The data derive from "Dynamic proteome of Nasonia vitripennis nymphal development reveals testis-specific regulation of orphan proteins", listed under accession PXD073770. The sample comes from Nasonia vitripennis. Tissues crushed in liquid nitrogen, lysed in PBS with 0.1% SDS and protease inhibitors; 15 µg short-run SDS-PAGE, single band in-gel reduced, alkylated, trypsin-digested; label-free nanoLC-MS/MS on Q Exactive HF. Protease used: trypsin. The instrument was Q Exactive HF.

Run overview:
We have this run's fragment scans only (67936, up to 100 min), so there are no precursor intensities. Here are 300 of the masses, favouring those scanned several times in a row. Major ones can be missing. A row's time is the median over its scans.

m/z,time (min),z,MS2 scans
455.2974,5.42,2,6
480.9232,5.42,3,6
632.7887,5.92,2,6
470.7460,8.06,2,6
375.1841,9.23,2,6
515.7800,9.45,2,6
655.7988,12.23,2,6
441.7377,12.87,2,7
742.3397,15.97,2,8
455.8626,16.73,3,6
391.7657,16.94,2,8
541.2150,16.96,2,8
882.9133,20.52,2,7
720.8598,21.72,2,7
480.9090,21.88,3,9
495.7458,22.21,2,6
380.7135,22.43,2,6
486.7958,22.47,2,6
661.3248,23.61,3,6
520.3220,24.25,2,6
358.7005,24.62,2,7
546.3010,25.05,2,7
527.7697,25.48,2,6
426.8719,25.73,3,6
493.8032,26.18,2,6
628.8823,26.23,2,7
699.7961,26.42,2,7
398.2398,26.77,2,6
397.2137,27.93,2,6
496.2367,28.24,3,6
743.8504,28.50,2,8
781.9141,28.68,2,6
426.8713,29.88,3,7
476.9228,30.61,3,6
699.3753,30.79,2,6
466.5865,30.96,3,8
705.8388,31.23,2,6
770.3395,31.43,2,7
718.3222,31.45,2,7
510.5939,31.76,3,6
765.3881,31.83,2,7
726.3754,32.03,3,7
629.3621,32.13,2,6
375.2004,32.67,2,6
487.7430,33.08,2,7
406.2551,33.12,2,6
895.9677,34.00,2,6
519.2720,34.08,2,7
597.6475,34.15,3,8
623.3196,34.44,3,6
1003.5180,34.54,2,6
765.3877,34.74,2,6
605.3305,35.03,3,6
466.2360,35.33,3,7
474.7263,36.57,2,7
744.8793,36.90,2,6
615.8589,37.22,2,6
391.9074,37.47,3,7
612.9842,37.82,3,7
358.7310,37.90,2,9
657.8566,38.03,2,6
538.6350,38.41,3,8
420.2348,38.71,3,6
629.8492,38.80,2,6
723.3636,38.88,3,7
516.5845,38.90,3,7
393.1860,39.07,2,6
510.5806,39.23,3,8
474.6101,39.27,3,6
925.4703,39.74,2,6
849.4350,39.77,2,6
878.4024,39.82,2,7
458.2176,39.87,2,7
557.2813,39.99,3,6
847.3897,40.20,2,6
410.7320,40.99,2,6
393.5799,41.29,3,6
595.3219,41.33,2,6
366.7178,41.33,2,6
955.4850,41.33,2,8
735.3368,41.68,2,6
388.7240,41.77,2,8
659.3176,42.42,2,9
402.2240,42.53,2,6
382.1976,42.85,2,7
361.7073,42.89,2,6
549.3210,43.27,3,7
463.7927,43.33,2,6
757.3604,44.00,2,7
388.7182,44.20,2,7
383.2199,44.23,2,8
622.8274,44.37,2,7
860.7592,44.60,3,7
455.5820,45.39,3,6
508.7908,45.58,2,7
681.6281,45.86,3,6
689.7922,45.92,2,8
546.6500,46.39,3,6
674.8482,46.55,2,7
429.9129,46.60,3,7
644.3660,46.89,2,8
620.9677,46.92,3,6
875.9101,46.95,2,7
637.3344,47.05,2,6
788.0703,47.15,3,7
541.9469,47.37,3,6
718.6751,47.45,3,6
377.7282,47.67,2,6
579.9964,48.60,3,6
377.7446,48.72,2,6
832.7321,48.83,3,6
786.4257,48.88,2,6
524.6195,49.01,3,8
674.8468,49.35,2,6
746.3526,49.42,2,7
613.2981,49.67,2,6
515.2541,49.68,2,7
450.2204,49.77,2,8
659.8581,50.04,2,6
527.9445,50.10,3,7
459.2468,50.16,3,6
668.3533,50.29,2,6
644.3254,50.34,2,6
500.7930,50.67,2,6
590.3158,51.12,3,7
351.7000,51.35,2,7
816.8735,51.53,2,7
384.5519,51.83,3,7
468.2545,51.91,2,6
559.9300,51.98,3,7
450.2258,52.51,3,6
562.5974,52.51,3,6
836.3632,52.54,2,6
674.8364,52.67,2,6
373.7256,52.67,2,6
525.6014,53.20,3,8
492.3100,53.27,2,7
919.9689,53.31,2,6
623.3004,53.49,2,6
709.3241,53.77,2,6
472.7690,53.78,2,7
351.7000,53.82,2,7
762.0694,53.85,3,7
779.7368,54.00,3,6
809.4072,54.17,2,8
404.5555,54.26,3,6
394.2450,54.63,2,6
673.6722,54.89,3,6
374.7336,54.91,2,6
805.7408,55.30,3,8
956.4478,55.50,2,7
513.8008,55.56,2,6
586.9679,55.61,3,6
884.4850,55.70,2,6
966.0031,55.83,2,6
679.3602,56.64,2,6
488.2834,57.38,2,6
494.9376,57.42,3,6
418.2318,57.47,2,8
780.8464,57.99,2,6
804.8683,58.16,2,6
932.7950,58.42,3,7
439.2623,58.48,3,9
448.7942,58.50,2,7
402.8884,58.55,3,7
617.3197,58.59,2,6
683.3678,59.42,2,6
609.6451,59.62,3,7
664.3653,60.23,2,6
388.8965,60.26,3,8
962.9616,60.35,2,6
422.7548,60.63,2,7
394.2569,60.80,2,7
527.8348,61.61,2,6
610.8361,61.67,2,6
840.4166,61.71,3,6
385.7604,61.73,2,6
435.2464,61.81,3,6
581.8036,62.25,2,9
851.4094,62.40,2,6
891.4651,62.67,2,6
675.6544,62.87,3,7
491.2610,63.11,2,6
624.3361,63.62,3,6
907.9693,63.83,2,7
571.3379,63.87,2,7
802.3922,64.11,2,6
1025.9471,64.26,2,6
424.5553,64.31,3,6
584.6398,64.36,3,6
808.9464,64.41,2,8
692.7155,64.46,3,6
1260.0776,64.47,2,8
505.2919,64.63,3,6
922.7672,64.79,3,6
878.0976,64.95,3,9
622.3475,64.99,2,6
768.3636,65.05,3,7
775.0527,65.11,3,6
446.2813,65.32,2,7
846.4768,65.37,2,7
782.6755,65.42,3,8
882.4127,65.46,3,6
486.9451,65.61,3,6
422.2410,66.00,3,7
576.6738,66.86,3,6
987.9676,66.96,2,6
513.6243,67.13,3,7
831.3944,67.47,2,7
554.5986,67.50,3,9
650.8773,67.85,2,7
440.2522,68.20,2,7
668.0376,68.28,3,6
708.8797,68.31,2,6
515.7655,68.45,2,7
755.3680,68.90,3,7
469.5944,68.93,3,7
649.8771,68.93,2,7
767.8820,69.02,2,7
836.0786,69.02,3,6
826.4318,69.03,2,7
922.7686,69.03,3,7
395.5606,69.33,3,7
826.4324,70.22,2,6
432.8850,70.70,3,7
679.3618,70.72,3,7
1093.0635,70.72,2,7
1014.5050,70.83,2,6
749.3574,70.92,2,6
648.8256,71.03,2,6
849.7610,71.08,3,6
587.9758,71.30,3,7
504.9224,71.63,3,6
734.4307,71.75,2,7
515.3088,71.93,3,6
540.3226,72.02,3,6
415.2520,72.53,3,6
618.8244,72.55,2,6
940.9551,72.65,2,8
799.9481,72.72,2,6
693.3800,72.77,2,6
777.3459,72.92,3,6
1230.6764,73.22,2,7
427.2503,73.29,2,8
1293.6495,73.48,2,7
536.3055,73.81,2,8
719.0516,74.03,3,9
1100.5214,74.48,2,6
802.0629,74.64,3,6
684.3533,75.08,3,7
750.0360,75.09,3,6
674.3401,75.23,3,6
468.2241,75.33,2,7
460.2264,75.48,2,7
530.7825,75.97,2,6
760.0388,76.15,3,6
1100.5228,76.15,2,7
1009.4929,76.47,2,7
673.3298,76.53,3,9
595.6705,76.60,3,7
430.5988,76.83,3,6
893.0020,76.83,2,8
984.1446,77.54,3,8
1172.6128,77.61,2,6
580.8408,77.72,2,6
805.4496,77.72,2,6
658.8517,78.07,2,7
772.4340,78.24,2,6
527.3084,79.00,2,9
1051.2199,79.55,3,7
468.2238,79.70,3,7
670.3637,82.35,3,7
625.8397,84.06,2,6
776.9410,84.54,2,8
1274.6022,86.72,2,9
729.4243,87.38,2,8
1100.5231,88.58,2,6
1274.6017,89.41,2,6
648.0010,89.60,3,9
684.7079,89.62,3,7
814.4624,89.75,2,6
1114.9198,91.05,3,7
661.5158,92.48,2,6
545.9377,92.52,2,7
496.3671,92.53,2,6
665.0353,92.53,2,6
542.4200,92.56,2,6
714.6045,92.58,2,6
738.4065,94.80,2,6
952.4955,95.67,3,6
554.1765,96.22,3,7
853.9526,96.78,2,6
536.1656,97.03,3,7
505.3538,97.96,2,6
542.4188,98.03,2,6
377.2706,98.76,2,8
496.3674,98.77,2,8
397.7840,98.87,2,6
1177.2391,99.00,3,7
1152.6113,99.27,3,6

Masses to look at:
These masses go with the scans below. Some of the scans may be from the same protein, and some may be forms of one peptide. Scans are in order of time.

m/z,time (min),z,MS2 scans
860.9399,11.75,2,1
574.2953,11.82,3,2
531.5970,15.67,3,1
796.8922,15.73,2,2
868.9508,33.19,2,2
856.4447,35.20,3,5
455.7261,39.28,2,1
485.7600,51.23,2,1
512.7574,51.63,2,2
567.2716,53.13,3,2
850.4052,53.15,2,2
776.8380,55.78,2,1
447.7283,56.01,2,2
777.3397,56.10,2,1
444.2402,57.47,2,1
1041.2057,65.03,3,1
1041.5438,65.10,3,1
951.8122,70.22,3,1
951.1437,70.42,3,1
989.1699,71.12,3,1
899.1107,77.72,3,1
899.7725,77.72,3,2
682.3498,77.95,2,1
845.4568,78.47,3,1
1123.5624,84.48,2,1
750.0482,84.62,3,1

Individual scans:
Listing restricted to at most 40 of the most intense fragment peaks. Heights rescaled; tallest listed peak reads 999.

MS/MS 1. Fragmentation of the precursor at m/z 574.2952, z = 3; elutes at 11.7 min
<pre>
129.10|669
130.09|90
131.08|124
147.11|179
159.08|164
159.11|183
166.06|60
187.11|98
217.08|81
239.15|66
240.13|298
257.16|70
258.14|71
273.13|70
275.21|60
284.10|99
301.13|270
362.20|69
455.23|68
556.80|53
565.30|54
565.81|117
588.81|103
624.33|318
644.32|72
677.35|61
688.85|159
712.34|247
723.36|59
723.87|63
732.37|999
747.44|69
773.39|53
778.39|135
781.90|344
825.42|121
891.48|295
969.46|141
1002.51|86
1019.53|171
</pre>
Possible sequences:
1) ASVSEAGDEKNSGTLKK	99%
Source protein: Proline dehydrogenase (A0A7M7QMS9)
Fragment matches: y14^2+ (732.37), y1-18 (129.10), y15^2+ (781.90), y12^2+ (624.33), b3-18 (240.13), int. SV-28 (159.11), y1 (147.11), b2 (159.08), y13^2+ (688.85), a2 (131.08), y16^2+ (825.42), y11^2+ (588.81), int. SV (187.11), y1-17 (130.09), int. SE (217.08), b3 (258.14), y7 (747.44), y2 (275.21), y14-18^2+ (723.36), y15-17^2+ (773.39)

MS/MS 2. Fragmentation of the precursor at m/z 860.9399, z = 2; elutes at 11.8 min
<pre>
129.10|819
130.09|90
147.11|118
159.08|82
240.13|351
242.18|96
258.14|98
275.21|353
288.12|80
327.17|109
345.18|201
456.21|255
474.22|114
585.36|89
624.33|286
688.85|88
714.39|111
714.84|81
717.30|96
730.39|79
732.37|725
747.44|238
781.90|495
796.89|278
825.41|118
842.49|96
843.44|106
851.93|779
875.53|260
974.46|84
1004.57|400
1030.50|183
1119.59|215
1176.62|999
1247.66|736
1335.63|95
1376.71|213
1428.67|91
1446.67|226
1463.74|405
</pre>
Same neutral mass as scan 1, in a different charge state and at about the same time. Shared peaks include scan 1's y1, y2, y7, y12^2+, y13^2+, y14^2+, y15^2+ and y16^2+.
Possible sequences:
1) ASVSEAGDEKNSGTLKK	99%
Source protein: Proline dehydrogenase (A0A7M7QMS9)
Fragment matches: y11 (1176.62), y1-18 (129.10), precursor-18^2+ (851.93), y12 (1247.66), y14^2+ (732.37), y15^2+ (781.90), y14 (1463.74), y9 (1004.57), y2 (275.21), b3-18 (240.13), y12^2+ (624.33), y8 (875.53), b5-18 (456.21), y7 (747.44), b15 (1446.67), y10 (1119.59), y13 (1376.71), b4 (345.18), y1 (147.11), y16^2+ (825.41), b5 (474.22), b4-18 (327.17), b3 (258.14), b8 (717.30), int. LK (242.18), b15-18 (1428.67), y1-17 (130.09), y13^2+ (688.85), b10 (974.46), b2 (159.08), b15-18^2+ (714.84), int. SEA (288.12)

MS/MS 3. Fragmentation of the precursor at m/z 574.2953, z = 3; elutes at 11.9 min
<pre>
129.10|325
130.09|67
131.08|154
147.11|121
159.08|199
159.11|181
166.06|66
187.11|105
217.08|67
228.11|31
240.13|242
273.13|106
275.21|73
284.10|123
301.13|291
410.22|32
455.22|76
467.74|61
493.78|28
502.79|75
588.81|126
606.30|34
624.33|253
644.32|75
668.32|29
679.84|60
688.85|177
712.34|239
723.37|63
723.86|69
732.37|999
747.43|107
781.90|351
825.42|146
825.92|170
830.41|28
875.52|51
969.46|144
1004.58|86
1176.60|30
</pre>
Same precursor as scan 1 and at about the same time. Shared peaks include that scan's y2, y7, y11^2+, y12^2+, y13^2+, y14^2+, y15^2+ and y16^2+.
Possible sequences:
1) ASVSEAGDEKNSGTLKK	99%
Source protein: Proline dehydrogenase (A0A7M7QMS9)
Fragment matches: y14^2+ (732.37), y15^2+ (781.90), y1-18 (129.10), y12^2+ (624.33), b3-18 (240.13), b2 (159.08), int. SV-28 (159.11), y13^2+ (688.85), y16^2+ isotope (825.92), a2 (131.08), y16^2+ (825.42), y11^2+ (588.81), y1 (147.11), y7 (747.43), int. SV (187.11), y9 (1004.58), y9^2+ (502.79), y2 (275.21), y14-17^2+ (723.86), int. SE (217.08), y1-17 (130.09), y14-18^2+ (723.37), y13-18^2+ (679.84), y8 (875.52), y9-18^2+ (493.78)

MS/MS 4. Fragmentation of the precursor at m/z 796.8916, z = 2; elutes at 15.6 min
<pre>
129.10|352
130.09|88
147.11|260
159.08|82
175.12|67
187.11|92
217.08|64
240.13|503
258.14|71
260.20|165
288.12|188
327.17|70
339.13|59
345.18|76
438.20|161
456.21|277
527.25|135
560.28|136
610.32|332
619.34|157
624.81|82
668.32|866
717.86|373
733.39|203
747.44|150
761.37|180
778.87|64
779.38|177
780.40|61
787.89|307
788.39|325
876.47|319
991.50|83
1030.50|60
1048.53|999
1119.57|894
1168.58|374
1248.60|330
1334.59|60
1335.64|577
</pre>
Compared with scan 1, this peptide measures about 128.10 Da lighter. Shared peaks include that scan's b2, b3 and y1. Shifted by that mass, divided by the ion's charge: that scan's y7 to 619.34 (y6 here), y12^2+ to 560.28 (y11^2+ here), y13^2+ to 624.81 (y12^2+ here), y14^2+ to 668.32 (y13^2+ here), y15^2+ to 717.86 (y14^2+ here).
Possible sequences:
1) ASVSEAGDEKNSGTLK	99%
Source protein: Proline dehydrogenase (A0A7M7QMS9)
Fragment matches: y10 (1048.53), y11 (1119.57), y13^2+ (668.32), y13 (1335.64), b3-18 (240.13), y14^2+ (717.86), y1-18 (129.10), y12 (1248.60), precursor-17^2+ (788.39), y8 (876.47), precursor-18^2+ (787.89), b5-18 (456.21), y1 (147.11), int. SEA (288.12), y15^2+ (761.37), y2 (260.20), y6 (619.34), y7 (747.44), y11^2+ (560.28), b6-18 (527.25), int. SV (187.11), y1-17 (130.09), y9 (991.50), y12^2+ (624.81), b2 (159.08), b4 (345.18), b3 (258.14), b4-18 (327.17), int. SE (217.08), y10-18 (1030.50)

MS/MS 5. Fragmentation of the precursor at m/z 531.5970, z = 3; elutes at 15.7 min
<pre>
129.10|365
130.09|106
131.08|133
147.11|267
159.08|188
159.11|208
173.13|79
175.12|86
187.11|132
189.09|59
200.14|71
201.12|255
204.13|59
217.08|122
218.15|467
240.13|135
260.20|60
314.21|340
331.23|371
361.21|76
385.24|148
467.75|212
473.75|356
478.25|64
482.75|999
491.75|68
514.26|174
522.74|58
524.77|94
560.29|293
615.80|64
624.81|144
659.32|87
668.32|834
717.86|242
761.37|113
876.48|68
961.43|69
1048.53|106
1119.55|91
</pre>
The same neutral mass as scan 4, at another charge and at about the same time. Recurring here: scan 4's y8, y10, y11, y11^2+, y12^2+, y13^2+, y14^2+ and y15^2+.
Possible sequences:
1) ASVSEAGDEKNSGTLK	99%
Source protein: Proline dehydrogenase (A0A7M7QMS9)
Fragment matches: y13^2+ (668.32), y1-18 (129.10), y11^2+ (560.29), y1 (147.11), y4-17^2+ (201.12), y14^2+ (717.86), int. SV-28 (159.11), b2 (159.08), y12^2+ (624.81), b3-18 (240.13), a2 (131.08), int. SV (187.11), int. SE (217.08), y15^2+ (761.37), y10 (1048.53), y1-17 (130.09), y10^2+ (524.77), y11 (1119.55), y13-18^2+ (659.32), y8 (876.48), y12-18^2+ (615.80), y2 (260.20), int. SE-28 (189.09)

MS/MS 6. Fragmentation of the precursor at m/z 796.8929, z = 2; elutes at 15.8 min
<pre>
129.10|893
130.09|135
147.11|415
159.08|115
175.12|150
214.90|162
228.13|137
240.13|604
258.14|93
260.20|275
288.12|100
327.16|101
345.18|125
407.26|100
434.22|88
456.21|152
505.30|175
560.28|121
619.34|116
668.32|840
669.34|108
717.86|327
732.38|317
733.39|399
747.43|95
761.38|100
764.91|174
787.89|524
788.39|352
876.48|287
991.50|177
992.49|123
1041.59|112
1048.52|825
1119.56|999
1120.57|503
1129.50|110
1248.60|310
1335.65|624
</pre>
The same neutral mass as scan 5, in a different charge state and at about the same time. Shared peaks include scan 5's y2, y8, y10, y11, y11^2+, y13^2+, y14^2+ and y15^2+.
Possible sequences:
1) ASVSEAGDEKNSGTLK	99%
Source protein: Proline dehydrogenase (A0A7M7QMS9)
Fragment matches: y11 (1119.56), y1-18 (129.10), y13^2+ (668.32), y10 (1048.52), y13 (1335.65), b3-18 (240.13), precursor-18^2+ (787.89), y1 (147.11), precursor-17^2+ (788.39), y14^2+ (717.86), y12 (1248.60), y8 (876.48), y2 (260.20), y9 (991.50), y5 (505.30), b5-18 (456.21), y1-17 (130.09), b4 (345.18), y11^2+ (560.28), y6 (619.34), b2 (159.08), b4-18 (327.16), int. SEA (288.12), y15^2+ (761.38), y7 (747.43), b3 (258.14)

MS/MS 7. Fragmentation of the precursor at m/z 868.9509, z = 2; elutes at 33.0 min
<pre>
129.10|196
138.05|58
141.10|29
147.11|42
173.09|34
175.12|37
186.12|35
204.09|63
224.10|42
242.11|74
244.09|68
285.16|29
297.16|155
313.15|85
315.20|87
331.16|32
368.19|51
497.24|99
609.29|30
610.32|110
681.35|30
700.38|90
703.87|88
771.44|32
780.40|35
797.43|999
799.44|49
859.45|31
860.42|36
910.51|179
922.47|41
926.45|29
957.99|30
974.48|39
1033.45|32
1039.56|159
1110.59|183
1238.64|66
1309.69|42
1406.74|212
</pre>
Possible sequences:
1) ATSAPAQAELPPAQQTR	99%
Source protein: Proline dehydrogenase (A0A7M7QMS9)
Fragment matches: y7 (797.43), y13 (1406.74), y10 (1110.59), y8 (910.51), y9 (1039.56), int. PAQ (297.16), int. PAQAEL (610.32), int. PAQAE (497.24), y6 (700.38), y13^2+ (703.87), b4-18 (313.15), b3-18 (242.11), y11 (1238.64), int. APAQ (368.19), y12 (1309.69), b10-18 (922.47), y1 (175.12), y7-17 (780.40), b2 (173.09), b4 (331.16), b7-18 (609.29)

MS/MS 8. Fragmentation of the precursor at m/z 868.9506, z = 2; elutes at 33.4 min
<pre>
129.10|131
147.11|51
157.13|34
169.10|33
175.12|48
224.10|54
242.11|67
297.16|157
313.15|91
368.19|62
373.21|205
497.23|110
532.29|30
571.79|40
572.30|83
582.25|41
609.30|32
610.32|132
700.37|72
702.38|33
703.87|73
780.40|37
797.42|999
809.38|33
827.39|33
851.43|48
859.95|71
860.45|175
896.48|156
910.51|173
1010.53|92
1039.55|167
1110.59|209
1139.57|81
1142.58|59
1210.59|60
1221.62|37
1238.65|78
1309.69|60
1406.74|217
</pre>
Same precursor as scan 7 and at about the same time. Shared peaks include that scan's y7, y8, y9, y10, y11, y12, y13 and y13^2+.
Possible sequences:
1) ATSAPAQAELPPAQQTR	99%
Source protein: Proline dehydrogenase (A0A7M7QMS9)
Fragment matches: y7 (797.42), y13 (1406.74), y10 (1110.59), y8 (910.51), y9 (1039.55), int. PAQ (297.16), int. PAQAEL (610.32), int. PAQAE (497.23), b4-18 (313.15), y11 (1238.65), y13^2+ (703.87), y6 (700.37), b3-18 (242.11), int. APAQ (368.19), y12 (1309.69), y1 (175.12), y11-17 (1221.62), y7-17 (780.40), b9-18 (809.38), int. AP (169.10), b9 (827.39), b7-18 (609.30), y4 (532.29)

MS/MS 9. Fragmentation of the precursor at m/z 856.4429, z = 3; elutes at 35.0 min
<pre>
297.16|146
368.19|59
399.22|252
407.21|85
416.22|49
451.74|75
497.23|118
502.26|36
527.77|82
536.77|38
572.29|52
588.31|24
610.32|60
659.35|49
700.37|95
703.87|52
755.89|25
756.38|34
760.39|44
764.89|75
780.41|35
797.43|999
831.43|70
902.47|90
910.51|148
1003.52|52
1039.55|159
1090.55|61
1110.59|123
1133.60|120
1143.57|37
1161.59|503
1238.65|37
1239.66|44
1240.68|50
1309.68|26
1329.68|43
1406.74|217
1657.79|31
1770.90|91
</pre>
Against scan 7, the neutral mass is about 830.42 Da heavier. The peaks in common include that scan's y7, y8, y9, y10, y11, y12, y13 and y13^2+. Moved by the same mass: scan 7's b2 to 1003.52 (b11 here), b4 to 1161.59 (b13 here).
Possible sequences:
1) RTSTAAATAATSAPAQAELPPAQQTR	99%
Source protein: Proline dehydrogenase (A0A7M7QMS9)
Fragment matches: y7 (797.43), b13 (1161.59), y7^2+ (399.22), y13 (1406.74), y9 (1039.55), y8 (910.51), int. PAQ (297.16), y10 (1110.59), int. PAQAE (497.23), y6 (700.37), b19 (1770.90), b10 (902.47), b9-18^2+ (407.21), b17^2+ (764.89), b10^2+ (451.74), b9 (831.43), b12 (1090.55), int. PAQAEL (610.32), int. APAQ (368.19), y13^2+ (703.87), b13-18^2+ (572.29), b11 (1003.52), b7 (659.35), b9^2+ (416.22), b8 (760.39), y11 isotope (1239.66), b15 (1329.68), b12-18^2+ (536.77), y11 (1238.65), b13-18 (1143.57), b11^2+ (502.26), y7-17 (780.41), b17-18^2+ isotope (756.38), y12 (1309.68), b17-18^2+ (755.89), b6 (588.31)

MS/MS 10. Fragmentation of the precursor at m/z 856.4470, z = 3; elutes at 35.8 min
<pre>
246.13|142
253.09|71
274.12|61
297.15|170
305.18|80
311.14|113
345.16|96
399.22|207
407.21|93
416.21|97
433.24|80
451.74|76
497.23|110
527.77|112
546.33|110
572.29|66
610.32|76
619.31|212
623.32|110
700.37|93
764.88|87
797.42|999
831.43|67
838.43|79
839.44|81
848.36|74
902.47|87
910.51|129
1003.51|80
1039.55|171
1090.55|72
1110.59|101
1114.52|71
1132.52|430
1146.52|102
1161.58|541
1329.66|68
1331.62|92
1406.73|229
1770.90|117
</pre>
Same precursor as scan 9. The peaks in common include that scan's b19, y6, y7, y7^2+, y8, y9, y10 and y13.
Possible sequences:
1) RTSTAAATAATSAPAQAELPPAQQTR	90%
Source protein: Proline dehydrogenase (A0A7M7QMS9)
Fragment matches: y7 (797.42), b13 (1161.58), y13 (1406.73), y7^2+ (399.22), y9 (1039.55), int. PAQ (297.15), y8 (910.51), b19 (1770.90), int. PPAQQT (623.32), int. PAQAE (497.23), y10 (1110.59), b9^2+ (416.21), b9-18^2+ (407.21), y6 (700.37), b10 (902.47), b17^2+ (764.88), b11 (1003.51), b10^2+ (451.74), b12 (1090.55), b15 (1329.66), b9 (831.43), b13-18^2+ (572.29)

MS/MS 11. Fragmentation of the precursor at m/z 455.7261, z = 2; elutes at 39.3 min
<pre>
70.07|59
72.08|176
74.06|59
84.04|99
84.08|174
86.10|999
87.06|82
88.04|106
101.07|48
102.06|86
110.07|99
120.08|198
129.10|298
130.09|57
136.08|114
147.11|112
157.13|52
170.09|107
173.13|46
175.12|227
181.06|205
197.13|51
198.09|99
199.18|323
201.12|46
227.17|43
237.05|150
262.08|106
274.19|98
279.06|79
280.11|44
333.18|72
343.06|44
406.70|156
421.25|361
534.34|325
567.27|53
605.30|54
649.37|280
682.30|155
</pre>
Possible sequences:
1) NM(ox)DIFVR	99%
Source protein: Proline dehydrogenase (A0A7M7QMS9)
Fragment matches: imm(L/I) (86.10), y3 (421.25), y4 (534.34), y5 (649.37), y1 (175.12), imm(F) (120.08), imm(V) (72.08), b2 (262.08), imm(D) (88.04), b2-64 (198.09), y2 (274.19), a1 (87.06)

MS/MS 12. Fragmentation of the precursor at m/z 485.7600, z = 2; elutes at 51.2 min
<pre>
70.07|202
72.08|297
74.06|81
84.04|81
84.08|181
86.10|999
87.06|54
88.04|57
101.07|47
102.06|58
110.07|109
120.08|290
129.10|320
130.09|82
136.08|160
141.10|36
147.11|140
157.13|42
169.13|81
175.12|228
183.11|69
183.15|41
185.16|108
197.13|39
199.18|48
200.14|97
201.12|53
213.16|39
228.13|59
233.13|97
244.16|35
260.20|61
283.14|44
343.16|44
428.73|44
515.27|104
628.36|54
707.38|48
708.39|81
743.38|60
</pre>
Possible sequences:
1) INDLGPWR	99%
Source protein: Methylcrotonoyl-CoA carboxylase subunit alpha, mitochondrial (A0A7M7QFS5)
Fragment matches: imm(L/I) (86.10), y1 (175.12), imm(P) (70.07), y4 (515.27), a2 (200.14), y6 (743.38), b2 (228.13), imm(D) (88.04), imm(N) (87.06), y5 (628.36), b3 (343.16)

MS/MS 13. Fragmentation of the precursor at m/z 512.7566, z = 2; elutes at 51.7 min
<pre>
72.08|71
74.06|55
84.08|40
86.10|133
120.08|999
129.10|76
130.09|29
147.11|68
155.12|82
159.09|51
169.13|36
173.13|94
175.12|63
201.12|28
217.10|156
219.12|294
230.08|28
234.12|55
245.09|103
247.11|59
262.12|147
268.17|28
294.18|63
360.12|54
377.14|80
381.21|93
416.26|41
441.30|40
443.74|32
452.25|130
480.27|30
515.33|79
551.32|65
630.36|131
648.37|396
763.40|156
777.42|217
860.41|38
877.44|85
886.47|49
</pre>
Possible sequences:
1) FNDPVASFK	99%
Source protein: Proline dehydrogenase (A0A7M7QMS9)
Fragment matches: imm(F) (120.08), y6 (648.37), y7 (763.40), b2 (262.12), y6-18 (630.36), y4 (452.25), b2-17 (245.09), y3 (381.21), y8 (877.44), b3 (377.14), y1-18 (129.10), imm(V) (72.08), y1 (147.11), y5 (551.32), y2 (294.18), a2 (234.12), b3-17 (360.12), imm(K-17) (84.08), y1-17 (130.09), int. ND (230.08), int. PVA (268.17)

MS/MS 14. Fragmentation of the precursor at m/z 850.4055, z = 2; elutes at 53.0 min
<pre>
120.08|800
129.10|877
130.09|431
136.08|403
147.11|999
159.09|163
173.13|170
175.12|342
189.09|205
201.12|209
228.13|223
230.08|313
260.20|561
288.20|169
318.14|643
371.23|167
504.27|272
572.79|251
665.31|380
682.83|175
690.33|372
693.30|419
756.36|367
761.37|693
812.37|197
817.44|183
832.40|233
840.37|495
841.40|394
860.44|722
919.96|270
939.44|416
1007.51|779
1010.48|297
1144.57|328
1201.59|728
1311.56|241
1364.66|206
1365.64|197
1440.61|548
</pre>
Possible sequences:
1) STFYGHFVAGEDEIK	99%
Source protein: Proline dehydrogenase (A0A7M7QMS9)
Fragment matches: y1 (147.11), y1-18 (129.10), imm(F) (120.08), y9 (1007.51), y11 (1201.59), y8 (860.44), y7 (761.37), b3-18 (318.14), y2 (260.20), b13 (1440.61), b7 (840.37), y1-17 (130.09), b6 (693.30), b8 (939.44), imm(Y) (136.08), precursor-18^2+ (841.40), a6 (665.31), y6 (690.33), y13^2+ (756.36), y10 (1144.57), b9 (1010.48), y4 (504.27), y10^2+ (572.79), b12 (1311.56), int. VAG (228.13), y12 (1364.66), b2 (189.09), a7 (812.37), y12^2+ (682.83), y3-18 (371.23)

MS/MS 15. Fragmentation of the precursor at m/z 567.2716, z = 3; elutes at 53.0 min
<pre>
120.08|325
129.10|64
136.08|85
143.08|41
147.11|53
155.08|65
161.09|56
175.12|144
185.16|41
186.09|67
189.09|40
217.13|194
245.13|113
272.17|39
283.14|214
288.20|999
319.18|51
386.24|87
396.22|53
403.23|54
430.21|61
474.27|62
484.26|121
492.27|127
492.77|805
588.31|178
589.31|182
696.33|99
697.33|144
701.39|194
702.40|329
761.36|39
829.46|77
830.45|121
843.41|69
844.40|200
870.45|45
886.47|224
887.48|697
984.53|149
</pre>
The same neutral mass as scan 14, at another charge and at about the same time. The peaks in common include that scan's b2, y1 and y7.
Possible sequences:
1) STFYGHFVAGEDEIK	60%
Source protein: Proline dehydrogenase (A0A7M7QMS9), if the peptide is right
Fragment matches: imm(F) (120.08), imm(Y) (136.08), y8-17 (843.41), y1-18 (129.10), a2 (161.09), y1 (147.11), b2 (189.09), y7 (761.36)
Further peaks fit a co-eluting peptide: FPGQLNADLR, charge 2, m/z 565.80; its peaks: y1 (175.12), b2 (245.13), y2 (288.20), b4 (430.21), y4 (474.27), y5 (588.31), y6 (701.39), y7 (829.46), y8 (886.47)

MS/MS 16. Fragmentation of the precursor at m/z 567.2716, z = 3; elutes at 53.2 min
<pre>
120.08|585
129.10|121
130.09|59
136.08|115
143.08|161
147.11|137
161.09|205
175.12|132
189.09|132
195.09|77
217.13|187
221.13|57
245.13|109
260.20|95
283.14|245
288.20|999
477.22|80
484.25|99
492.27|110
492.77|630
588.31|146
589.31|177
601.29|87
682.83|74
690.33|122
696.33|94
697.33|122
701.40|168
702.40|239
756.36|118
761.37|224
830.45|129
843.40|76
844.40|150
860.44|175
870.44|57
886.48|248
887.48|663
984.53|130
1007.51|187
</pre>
The same neutral mass as scan 14, in a different charge state and at about the same time. Shared peaks include that scan's y1, y2, y6, y7, y8, y9, y12^2+ and y13^2+.
Possible sequences:
1) STFYGHFVAGEDEIK	99%
Source protein: Proline dehydrogenase (A0A7M7QMS9)
Fragment matches: imm(F) (120.08), y7 (761.37), a2 (161.09), y9 (1007.51), y8 (860.44), y1 (147.11), b2 (189.09), y6 (690.33), y1-18 (129.10), y13^2+ (756.36), imm(Y) (136.08), y2 (260.20), y11^2+ (601.29), y8-17 (843.40), y12^2+ (682.83), y1-17 (130.09)

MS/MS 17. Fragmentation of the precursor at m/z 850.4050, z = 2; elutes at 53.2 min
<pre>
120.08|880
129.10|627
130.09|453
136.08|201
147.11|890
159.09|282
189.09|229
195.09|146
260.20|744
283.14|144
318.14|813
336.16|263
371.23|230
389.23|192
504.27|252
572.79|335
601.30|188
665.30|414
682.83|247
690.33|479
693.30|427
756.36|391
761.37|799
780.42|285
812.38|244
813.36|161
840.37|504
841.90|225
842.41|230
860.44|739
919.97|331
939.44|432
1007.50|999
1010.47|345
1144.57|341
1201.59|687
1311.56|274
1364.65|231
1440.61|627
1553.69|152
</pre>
The same precursor as scan 14 and at about the same time. Shared peaks include that scan's y8, y9, y10, y10^2+, y11, y12, y12^2+ and y13^2+.
Possible sequences:
1) STFYGHFVAGEDEIK	99%
Source protein: Proline dehydrogenase (A0A7M7QMS9)
Fragment matches: y9 (1007.50), y1 (147.11), imm(F) (120.08), b3-18 (318.14), y7 (761.37), y2 (260.20), y8 (860.44), y11 (1201.59), y1-18 (129.10), b13 (1440.61), b7 (840.37), y6 (690.33), y1-17 (130.09), b8 (939.44), b6 (693.30), a6 (665.30), y13^2+ (756.36), b9 (1010.47), y10 (1144.57), y10^2+ (572.79), b12 (1311.56), b3 (336.16), y4 (504.27), y12^2+ (682.83), a7 (812.38), y12 (1364.65), y3-18 (371.23), b2 (189.09), precursor-17^2+ (841.90), imm(Y) (136.08), y11^2+ (601.30), b14 (1553.69), int. GH (195.09)

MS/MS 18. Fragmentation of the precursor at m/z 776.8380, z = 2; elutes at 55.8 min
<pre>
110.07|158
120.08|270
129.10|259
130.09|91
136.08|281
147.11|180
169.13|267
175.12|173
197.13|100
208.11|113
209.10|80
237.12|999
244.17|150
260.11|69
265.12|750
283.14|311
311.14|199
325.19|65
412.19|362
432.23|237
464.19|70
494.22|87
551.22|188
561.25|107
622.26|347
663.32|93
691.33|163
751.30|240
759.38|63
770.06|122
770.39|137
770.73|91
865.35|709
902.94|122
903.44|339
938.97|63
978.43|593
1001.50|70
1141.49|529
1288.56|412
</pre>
Possible sequences:
1) TYFYLNEASC(cam)ER	99%
Source protein: Proline dehydrogenase (A0A7M7QMS9)
Fragment matches: a2 (237.12), b2 (265.12), y7 (865.35), y8 (978.43), y9 (1141.49), y10 (1288.56), b3 (412.19), y5 (622.26), int. YF-28 (283.14), imm(Y) (136.08), imm(F) (120.08), y6 (751.30), int. YF (311.14), y4 (551.22), y1 (175.12), y3 (464.19)

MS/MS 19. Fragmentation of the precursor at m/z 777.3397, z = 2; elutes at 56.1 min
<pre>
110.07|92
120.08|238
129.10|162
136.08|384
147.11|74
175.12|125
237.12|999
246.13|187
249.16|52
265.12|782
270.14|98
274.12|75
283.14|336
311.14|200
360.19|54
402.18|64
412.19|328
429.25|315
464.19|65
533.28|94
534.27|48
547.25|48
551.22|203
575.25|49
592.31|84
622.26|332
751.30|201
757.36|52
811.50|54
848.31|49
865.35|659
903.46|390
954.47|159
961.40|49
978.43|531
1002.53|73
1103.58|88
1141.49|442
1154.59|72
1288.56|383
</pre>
Possible sequences:
1) TYFYLNEASC(cam)ER via the M+1 peak	99%
Source protein: Proline dehydrogenase (A0A7M7QMS9)
Fragment matches: a2 (237.12), b2 (265.12), y7 (865.35), y8 (978.43), y9 (1141.49), imm(Y) (136.08), y10 (1288.56), int. YF-28 (283.14), y5 (622.26), b3 (412.19), imm(F) (120.08), y4 (551.22), y6 (751.30), int. YF (311.14), y1 (175.12), y3 (464.19), b4 (575.25), y8-17 (961.40), y7-17 (848.31), a4 (547.25)

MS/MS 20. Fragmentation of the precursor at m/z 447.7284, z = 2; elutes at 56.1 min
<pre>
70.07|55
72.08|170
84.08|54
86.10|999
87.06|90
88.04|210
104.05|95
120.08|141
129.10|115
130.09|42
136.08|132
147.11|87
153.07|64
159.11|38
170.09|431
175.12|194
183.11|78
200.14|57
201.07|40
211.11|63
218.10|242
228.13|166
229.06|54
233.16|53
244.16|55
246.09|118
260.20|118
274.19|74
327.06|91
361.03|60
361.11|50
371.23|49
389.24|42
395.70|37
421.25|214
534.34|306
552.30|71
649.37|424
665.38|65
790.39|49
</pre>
Against scan 11, the neutral mass is about 16.00 Da lighter. Shared peaks include that scan's y1, y2, y3, y4 and y5. Shifted by that mass: that scan's b2 to 246.09.
Possible sequences:
1) NMDIFVR	99%
Source protein: Proline dehydrogenase (A0A7M7QMS9)
Fragment matches: imm(L/I) (86.10), y5 (649.37), y4 (534.34), a2 (218.10), y3 (421.25), imm(D) (88.04), y1 (175.12), imm(V) (72.08), imm(F) (120.08), b2 (246.09), imm(M) (104.05), a1 (87.06), y2 (274.19), b2-17 (229.06), b3 (361.11)

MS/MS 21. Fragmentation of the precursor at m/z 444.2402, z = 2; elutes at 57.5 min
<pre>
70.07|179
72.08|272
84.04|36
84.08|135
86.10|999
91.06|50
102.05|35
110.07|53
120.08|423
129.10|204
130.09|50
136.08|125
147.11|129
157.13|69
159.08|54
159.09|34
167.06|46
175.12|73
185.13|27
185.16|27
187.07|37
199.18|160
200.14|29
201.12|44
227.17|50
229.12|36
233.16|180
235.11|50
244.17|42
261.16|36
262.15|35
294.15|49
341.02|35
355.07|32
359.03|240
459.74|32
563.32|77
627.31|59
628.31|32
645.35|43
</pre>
Possible sequences:
1) LFSFVM(ox)K	95%
Source protein: Proline dehydrogenase (A0A7M7QMS9)
Fragment matches: imm(L/I) (86.10), imm(F) (120.08), imm(V) (72.08), y1-18 (129.10), a2 (233.16), imm(K-17) (84.08), y1 (147.11), y5-64 (563.32), y5 (627.31), int. FS (235.11), y1-17 (130.09), y2 (294.15), b2 (261.16)

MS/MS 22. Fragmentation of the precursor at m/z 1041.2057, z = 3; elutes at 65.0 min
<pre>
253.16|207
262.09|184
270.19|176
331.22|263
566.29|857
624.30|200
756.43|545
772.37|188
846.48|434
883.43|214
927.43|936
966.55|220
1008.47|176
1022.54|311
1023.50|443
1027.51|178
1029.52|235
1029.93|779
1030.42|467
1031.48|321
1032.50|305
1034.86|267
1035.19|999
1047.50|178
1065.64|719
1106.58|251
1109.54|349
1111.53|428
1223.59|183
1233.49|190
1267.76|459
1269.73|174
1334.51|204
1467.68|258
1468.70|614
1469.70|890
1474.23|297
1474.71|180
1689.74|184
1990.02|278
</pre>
Possible sequences:
1) LRQFGVKPILDYSVEEDITQEEAERR via the M+1 peak	60%
Source protein: Proline dehydrogenase (A0A7M7QMS9), if the peptide is right
Fragment matches: precursor-17^3+ (1035.19), y15^2+ (927.43), y9^2+ (566.29), b11 (1267.76), y17-18^2+ (1032.50), b17 (1990.02), precursor-18^3+ (1034.86), y2 (331.22), b2-17 (253.16), y6-17 (772.37), b2 (270.19)

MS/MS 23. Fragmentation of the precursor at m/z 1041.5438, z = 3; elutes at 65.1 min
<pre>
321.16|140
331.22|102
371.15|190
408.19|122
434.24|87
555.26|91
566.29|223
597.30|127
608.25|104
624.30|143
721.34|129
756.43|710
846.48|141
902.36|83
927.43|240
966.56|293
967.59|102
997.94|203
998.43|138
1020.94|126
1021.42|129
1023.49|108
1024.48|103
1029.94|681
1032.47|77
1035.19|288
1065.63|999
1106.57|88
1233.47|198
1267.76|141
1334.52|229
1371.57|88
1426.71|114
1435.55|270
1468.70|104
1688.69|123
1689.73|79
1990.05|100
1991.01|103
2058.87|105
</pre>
Possible sequences:
1) LRQFGVKPILDYSVEEDITQEEAERR via the M+2 peak	60%
Source protein: Proline dehydrogenase (A0A7M7QMS9), if the peptide is right
Fragment matches: precursor-17^3+ (1035.19), y15^2+ (927.43), y9^2+ (566.29), b11 (1267.76), y2 (331.22), b17 (1990.05), y17-18^2+ (1032.47)

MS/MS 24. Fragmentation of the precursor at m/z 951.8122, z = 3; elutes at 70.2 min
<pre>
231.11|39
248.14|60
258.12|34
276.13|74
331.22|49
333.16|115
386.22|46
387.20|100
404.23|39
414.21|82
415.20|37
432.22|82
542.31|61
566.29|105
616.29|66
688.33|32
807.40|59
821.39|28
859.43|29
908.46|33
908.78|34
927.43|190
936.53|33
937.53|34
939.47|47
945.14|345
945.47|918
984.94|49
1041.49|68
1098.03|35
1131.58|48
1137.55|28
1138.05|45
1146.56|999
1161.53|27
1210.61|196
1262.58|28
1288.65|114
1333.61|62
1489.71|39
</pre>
Possible sequences:
1) QFGVKPILDYSVEEDITQEEAERR via the M+2 peak	90%
Source protein: Proline dehydrogenase (A0A7M7QMS9)
Fragment matches: y19^2+ (1146.56), precursor-17^3+ (945.47), precursor-18^3+ (945.14), y20^2+ (1210.61), y15^2+ (927.43), b3 (333.16), y22^2+ (1288.65), y9^2+ (566.29), b4 (432.22), b4-18 (414.21), b2 (276.13), y17^2+ (1041.49), b5-18 (542.31), a2 (248.14), y16^2+ (984.94), y2 (331.22), y9 (1131.58), y19-18^2+ isotope (1138.05), b4-17 (415.20), y18^2+ (1098.03), b2-18 (258.12), b16-18^2+ (908.46), y11^2+ (688.33), y22^3+ (859.43), y19-18^2+ (1137.55)

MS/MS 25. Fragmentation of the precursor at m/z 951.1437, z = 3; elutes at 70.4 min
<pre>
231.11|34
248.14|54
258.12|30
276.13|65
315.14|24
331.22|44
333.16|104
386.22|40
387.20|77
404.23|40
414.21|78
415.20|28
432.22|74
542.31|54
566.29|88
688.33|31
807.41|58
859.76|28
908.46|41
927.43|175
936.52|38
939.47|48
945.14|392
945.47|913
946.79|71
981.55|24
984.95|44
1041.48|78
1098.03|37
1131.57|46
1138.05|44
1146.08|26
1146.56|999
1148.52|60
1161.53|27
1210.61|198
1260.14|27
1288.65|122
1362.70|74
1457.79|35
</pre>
Possible sequences:
1) QFGVKPILDYSVEEDITQEEAERR	90%
Source protein: Proline dehydrogenase (A0A7M7QMS9)
Fragment matches: y19^2+ (1146.56), precursor-17^3+ (945.47), precursor-18^3+ (945.14), y20^2+ (1210.61), y15^2+ (927.43), y22^2+ (1288.65), b3 (333.16), y9^2+ (566.29), y17^2+ (1041.48), b4-18 (414.21), b4 (432.22), b2 (276.13), a2 (248.14), b5-18 (542.31), y9 (1131.57), y19-17^2+ (1138.05), y16^2+ (984.95), y2 (331.22), b16-18^2+ (908.46), a4 (404.23), y18^2+ (1098.03), y11^2+ (688.33), b2-18 (258.12), b4-17 (415.20), y21^2+ (1260.14), b9-17 (981.55), b3-18 (315.14)

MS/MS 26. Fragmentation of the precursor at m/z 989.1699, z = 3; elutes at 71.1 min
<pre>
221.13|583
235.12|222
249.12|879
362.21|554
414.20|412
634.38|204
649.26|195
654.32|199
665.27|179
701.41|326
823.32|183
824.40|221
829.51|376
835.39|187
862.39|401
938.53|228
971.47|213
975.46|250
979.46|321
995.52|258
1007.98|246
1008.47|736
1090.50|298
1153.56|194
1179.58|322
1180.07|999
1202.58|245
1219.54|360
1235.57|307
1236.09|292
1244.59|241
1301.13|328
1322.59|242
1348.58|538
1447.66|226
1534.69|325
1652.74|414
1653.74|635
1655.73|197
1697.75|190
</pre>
Possible sequences:
1) LRQFGVKPILDYSVEEDITQEEAER via the M+1 peak	90%
Source protein: Proline dehydrogenase (A0A7M7QMS9)
Fragment matches: y11 (1348.58), y7 (862.39), b7 (829.51), y10 (1219.54), b6 (701.41), y13 (1534.69), y9 (1090.50), b17^2+ (995.52), y12 (1447.66), b11^2+ (634.38), y14 (1697.75)

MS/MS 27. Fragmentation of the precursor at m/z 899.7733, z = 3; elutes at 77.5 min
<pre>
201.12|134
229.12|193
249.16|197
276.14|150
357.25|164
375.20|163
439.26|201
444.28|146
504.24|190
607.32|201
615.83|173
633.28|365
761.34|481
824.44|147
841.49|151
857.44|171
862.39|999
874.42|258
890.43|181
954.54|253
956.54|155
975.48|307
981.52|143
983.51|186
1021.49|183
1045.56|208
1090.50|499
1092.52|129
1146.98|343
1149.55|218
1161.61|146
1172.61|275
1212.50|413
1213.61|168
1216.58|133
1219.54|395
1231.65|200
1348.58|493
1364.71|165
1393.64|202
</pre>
Possible sequences:
1) QFGVKPILDYSVEEDITQEEAER via the M+2 peak	95%
Source protein: Proline dehydrogenase (A0A7M7QMS9)
Fragment matches: y7 (862.39), y9 (1090.50), y11 (1348.58), y6 (761.34), y10 (1219.54), y5 (633.28), y8 (975.48), int. LD (229.12), y4 (504.24), b11-18^2+ (615.83), y3 (375.20), b2 (276.14), int. LD-28 (201.12)

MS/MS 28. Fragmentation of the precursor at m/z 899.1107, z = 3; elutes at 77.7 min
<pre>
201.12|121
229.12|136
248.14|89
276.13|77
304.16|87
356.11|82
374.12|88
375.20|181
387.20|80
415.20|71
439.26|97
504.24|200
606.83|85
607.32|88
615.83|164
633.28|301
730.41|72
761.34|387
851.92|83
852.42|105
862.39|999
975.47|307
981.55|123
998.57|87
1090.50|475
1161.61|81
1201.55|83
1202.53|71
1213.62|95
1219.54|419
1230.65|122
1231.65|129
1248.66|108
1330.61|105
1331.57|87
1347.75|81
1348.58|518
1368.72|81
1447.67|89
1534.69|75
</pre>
Possible sequences:
1) QFGVKPILDYSVEEDITQEEAER	99%
Source protein: Proline dehydrogenase (A0A7M7QMS9)
Fragment matches: y7 (862.39), y11 (1348.58), y9 (1090.50), y10 (1219.54), y6 (761.34), y8 (975.47), y5 (633.28), y4 (504.24), y3 (375.20), b11-18^2+ (615.83), int. LD (229.12), b11-18 isotope (1231.65), b9-17 (981.55), b11-18 (1230.65), int. LD-28 (201.12), b11 (1248.66), b15-18^2+ isotope (852.42), int. PILD (439.26), a2 (248.14), int. EED (374.12), y2 (304.16), b9 (998.57), b15-18^2+ (851.92), int. EED-18 (356.11), b2 (276.13), y13 (1534.69), b4-17 (415.20)

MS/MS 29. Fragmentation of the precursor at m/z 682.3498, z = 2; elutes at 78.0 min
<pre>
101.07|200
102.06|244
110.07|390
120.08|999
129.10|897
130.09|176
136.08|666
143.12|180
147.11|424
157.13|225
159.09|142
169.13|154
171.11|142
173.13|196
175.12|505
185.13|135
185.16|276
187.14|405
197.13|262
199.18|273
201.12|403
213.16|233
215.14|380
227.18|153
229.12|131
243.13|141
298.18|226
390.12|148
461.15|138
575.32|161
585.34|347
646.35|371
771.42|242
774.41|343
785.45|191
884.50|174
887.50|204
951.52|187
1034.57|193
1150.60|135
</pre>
Possible sequences:
1) EAEFLQALESAR	90%
Source protein: Methylcrotonoyl-CoA carboxylase subunit alpha, mitochondrial (A0A7M7QFS5)
Fragment matches: imm(F) (120.08), y1 (175.12), y6 (646.35), y7 (774.41), a1 (102.06), y8 (887.50), imm(Q) (101.07), y9 (1034.57), y5 (575.32)

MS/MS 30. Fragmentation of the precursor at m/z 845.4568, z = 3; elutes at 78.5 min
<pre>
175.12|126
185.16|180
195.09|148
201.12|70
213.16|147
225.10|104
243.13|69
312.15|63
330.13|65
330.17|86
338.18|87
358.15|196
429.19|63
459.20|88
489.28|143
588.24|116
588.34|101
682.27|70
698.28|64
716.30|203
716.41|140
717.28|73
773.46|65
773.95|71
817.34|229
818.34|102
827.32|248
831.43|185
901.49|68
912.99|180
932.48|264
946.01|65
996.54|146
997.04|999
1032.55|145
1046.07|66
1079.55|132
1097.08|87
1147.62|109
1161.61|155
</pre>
Possible sequences:
1) VIEEAPAPGISEELRVELGEAAVR	90%
Source protein: Methylcrotonoyl-CoA carboxylase subunit alpha, mitochondrial (A0A7M7QFS5)
Fragment matches: y19^2+ (997.04), y17^2+ (912.99), a2 (185.16), y22^2+ (1161.61), b2 (213.16), y20^2+ (1032.55), y1 (175.12), y21^2+ (1097.08), int. ISE (330.17), int. EEA (330.13), int. ISE-18 (312.15)

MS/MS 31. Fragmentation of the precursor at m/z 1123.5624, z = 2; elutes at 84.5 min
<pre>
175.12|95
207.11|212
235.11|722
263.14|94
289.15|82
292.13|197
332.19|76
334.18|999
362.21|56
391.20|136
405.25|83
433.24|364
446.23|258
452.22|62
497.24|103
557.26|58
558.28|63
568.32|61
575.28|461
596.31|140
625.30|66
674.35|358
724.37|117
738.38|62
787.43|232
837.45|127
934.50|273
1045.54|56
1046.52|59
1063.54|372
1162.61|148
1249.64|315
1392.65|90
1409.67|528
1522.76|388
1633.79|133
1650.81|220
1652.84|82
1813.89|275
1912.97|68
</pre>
Possible sequences:
1) AYVVYQLC(cam)SVEFLVENNAK	99%
Source protein: Proline dehydrogenase (A0A7M7QMS9)
Fragment matches: b3 (334.18), b2 (235.11), y12 (1409.67), y5 (575.28), y13 (1522.76), y9 (1063.54), b4 (433.24), y6 (674.35), y11 (1249.64), y15 (1813.89), y8 (934.50), y4 (446.23), y7 (787.43), y14 (1650.81), a2 (207.11), int. YQ (292.13), y10 (1162.61), b5 (596.31), int. VYQ (391.20), y14-17 (1633.79), b7 (837.45), b6 (724.37), int. YV (263.14), y12-17 (1392.65), a4 (405.25), y3 (332.19), y9-17 (1046.52), y9-18 (1045.54), int. YVV (362.21)

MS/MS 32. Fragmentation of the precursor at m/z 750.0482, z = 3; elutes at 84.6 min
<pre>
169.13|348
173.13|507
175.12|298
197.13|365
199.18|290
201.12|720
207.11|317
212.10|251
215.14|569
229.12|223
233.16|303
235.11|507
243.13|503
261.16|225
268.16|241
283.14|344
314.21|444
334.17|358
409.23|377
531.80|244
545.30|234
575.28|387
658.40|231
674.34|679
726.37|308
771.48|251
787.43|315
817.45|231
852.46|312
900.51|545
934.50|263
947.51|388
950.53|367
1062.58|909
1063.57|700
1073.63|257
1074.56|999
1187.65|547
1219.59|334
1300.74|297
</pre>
Possible sequences:
1) AYVVYQLC(cam)SVEFLVENNAK via the M+2 peak	90%
Source protein: Proline dehydrogenase (A0A7M7QMS9)
Fragment matches: y2-17 (201.12), y6 (674.34), b2 (235.11), y5 (575.28), b3 (334.17), a2 (207.11), y7 (787.43), y8 (934.50)

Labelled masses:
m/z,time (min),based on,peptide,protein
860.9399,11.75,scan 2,ASVSEAGDEKNSGTLKK,Proline dehydrogenase (A0A7M7QMS9)
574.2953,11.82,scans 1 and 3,ASVSEAGDEKNSGTLKK,Proline dehydrogenase (A0A7M7QMS9)
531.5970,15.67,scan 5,ASVSEAGDEKNSGTLK,Proline dehydrogenase (A0A7M7QMS9)
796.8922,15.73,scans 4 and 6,ASVSEAGDEKNSGTLK,Proline dehydrogenase (A0A7M7QMS9)
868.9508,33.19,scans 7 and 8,ATSAPAQAELPPAQQTR,Proline dehydrogenase (A0A7M7QMS9)
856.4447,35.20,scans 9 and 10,RTSTAAATAATSAPAQAELPPAQQTR,Proline dehydrogenase (A0A7M7QMS9)
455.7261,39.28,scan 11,NM(ox)DIFVR,Proline dehydrogenase (A0A7M7QMS9)
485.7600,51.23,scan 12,INDLGPWR,"Methylcrotonoyl-CoA carboxylase subunit alpha, mitochondrial (A0A7M7QFS5)"
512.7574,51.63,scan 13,FNDPVASFK,Proline dehydrogenase (A0A7M7QMS9)
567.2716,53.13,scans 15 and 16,STFYGHFVAGEDEIK,Proline dehydrogenase (A0A7M7QMS9)
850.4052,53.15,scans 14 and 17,STFYGHFVAGEDEIK,Proline dehydrogenase (A0A7M7QMS9)
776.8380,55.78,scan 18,TYFYLNEASC(cam)ER,Proline dehydrogenase (A0A7M7QMS9)
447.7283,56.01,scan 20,NMDIFVR,Proline dehydrogenase (A0A7M7QMS9)
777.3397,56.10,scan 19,TYFYLNEASC(cam)ER via the M+1 peak,Proline dehydrogenase (A0A7M7QMS9)
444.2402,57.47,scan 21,LFSFVM(ox)K,Proline dehydrogenase (A0A7M7QMS9)
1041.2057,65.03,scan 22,LRQFGVKPILDYSVEEDITQEEAERR via the M+1 peak (uncertain),"Proline dehydrogenase (A0A7M7QMS9), if the peptide is right"
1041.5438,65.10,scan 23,LRQFGVKPILDYSVEEDITQEEAERR via the M+2 peak (uncertain),"Proline dehydrogenase (A0A7M7QMS9), if the peptide is right"
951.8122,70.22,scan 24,QFGVKPILDYSVEEDITQEEAERR via the M+2 peak,Proline dehydrogenase (A0A7M7QMS9)
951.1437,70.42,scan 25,QFGVKPILDYSVEEDITQEEAERR,Proline dehydrogenase (A0A7M7QMS9)
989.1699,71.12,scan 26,LRQFGVKPILDYSVEEDITQEEAER via the M+1 peak,Proline dehydrogenase (A0A7M7QMS9)
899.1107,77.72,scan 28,QFGVKPILDYSVEEDITQEEAER,Proline dehydrogenase (A0A7M7QMS9)
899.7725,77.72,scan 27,QFGVKPILDYSVEEDITQEEAER via the M+2 peak,Proline dehydrogenase (A0A7M7QMS9)
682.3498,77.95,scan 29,EAEFLQALESAR,"Methylcrotonoyl-CoA carboxylase subunit alpha, mitochondrial (A0A7M7QFS5)"
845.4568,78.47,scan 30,VIEEAPAPGISEELRVELGEAAVR,"Methylcrotonoyl-CoA carboxylase subunit alpha, mitochondrial (A0A7M7QFS5)"
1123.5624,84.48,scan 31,AYVVYQLC(cam)SVEFLVENNAK,Proline dehydrogenase (A0A7M7QMS9)
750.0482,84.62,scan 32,AYVVYQLC(cam)SVEFLVENNAK via the M+2 peak,Proline dehydrogenase (A0A7M7QMS9)

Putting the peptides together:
- Scans 1, 2, 3, 4, 5, 6, 7, 8, 9, 10, 11, 13, 14, 16, 17, 18, 19, 20, 21, 24, 25, 26, 27, 28, 31 and 32: 13 peptides of Proline dehydrogenase (A0A7M7QMS9). These scans cover residues 23-48, 57-65, 75-93, 106-127, 135-160, 164-180 and 199-217 of its 611 residues. Scans 15, 22 and 23 may belong here too.
- Scans 12, 29 and 30: 3 peptides of Methylcrotonoyl-CoA carboxylase subunit alpha, mitochondrial (A0A7M7QFS5). These scans cover residues 206-217, 270-293 and 563-570 of its 709 residues.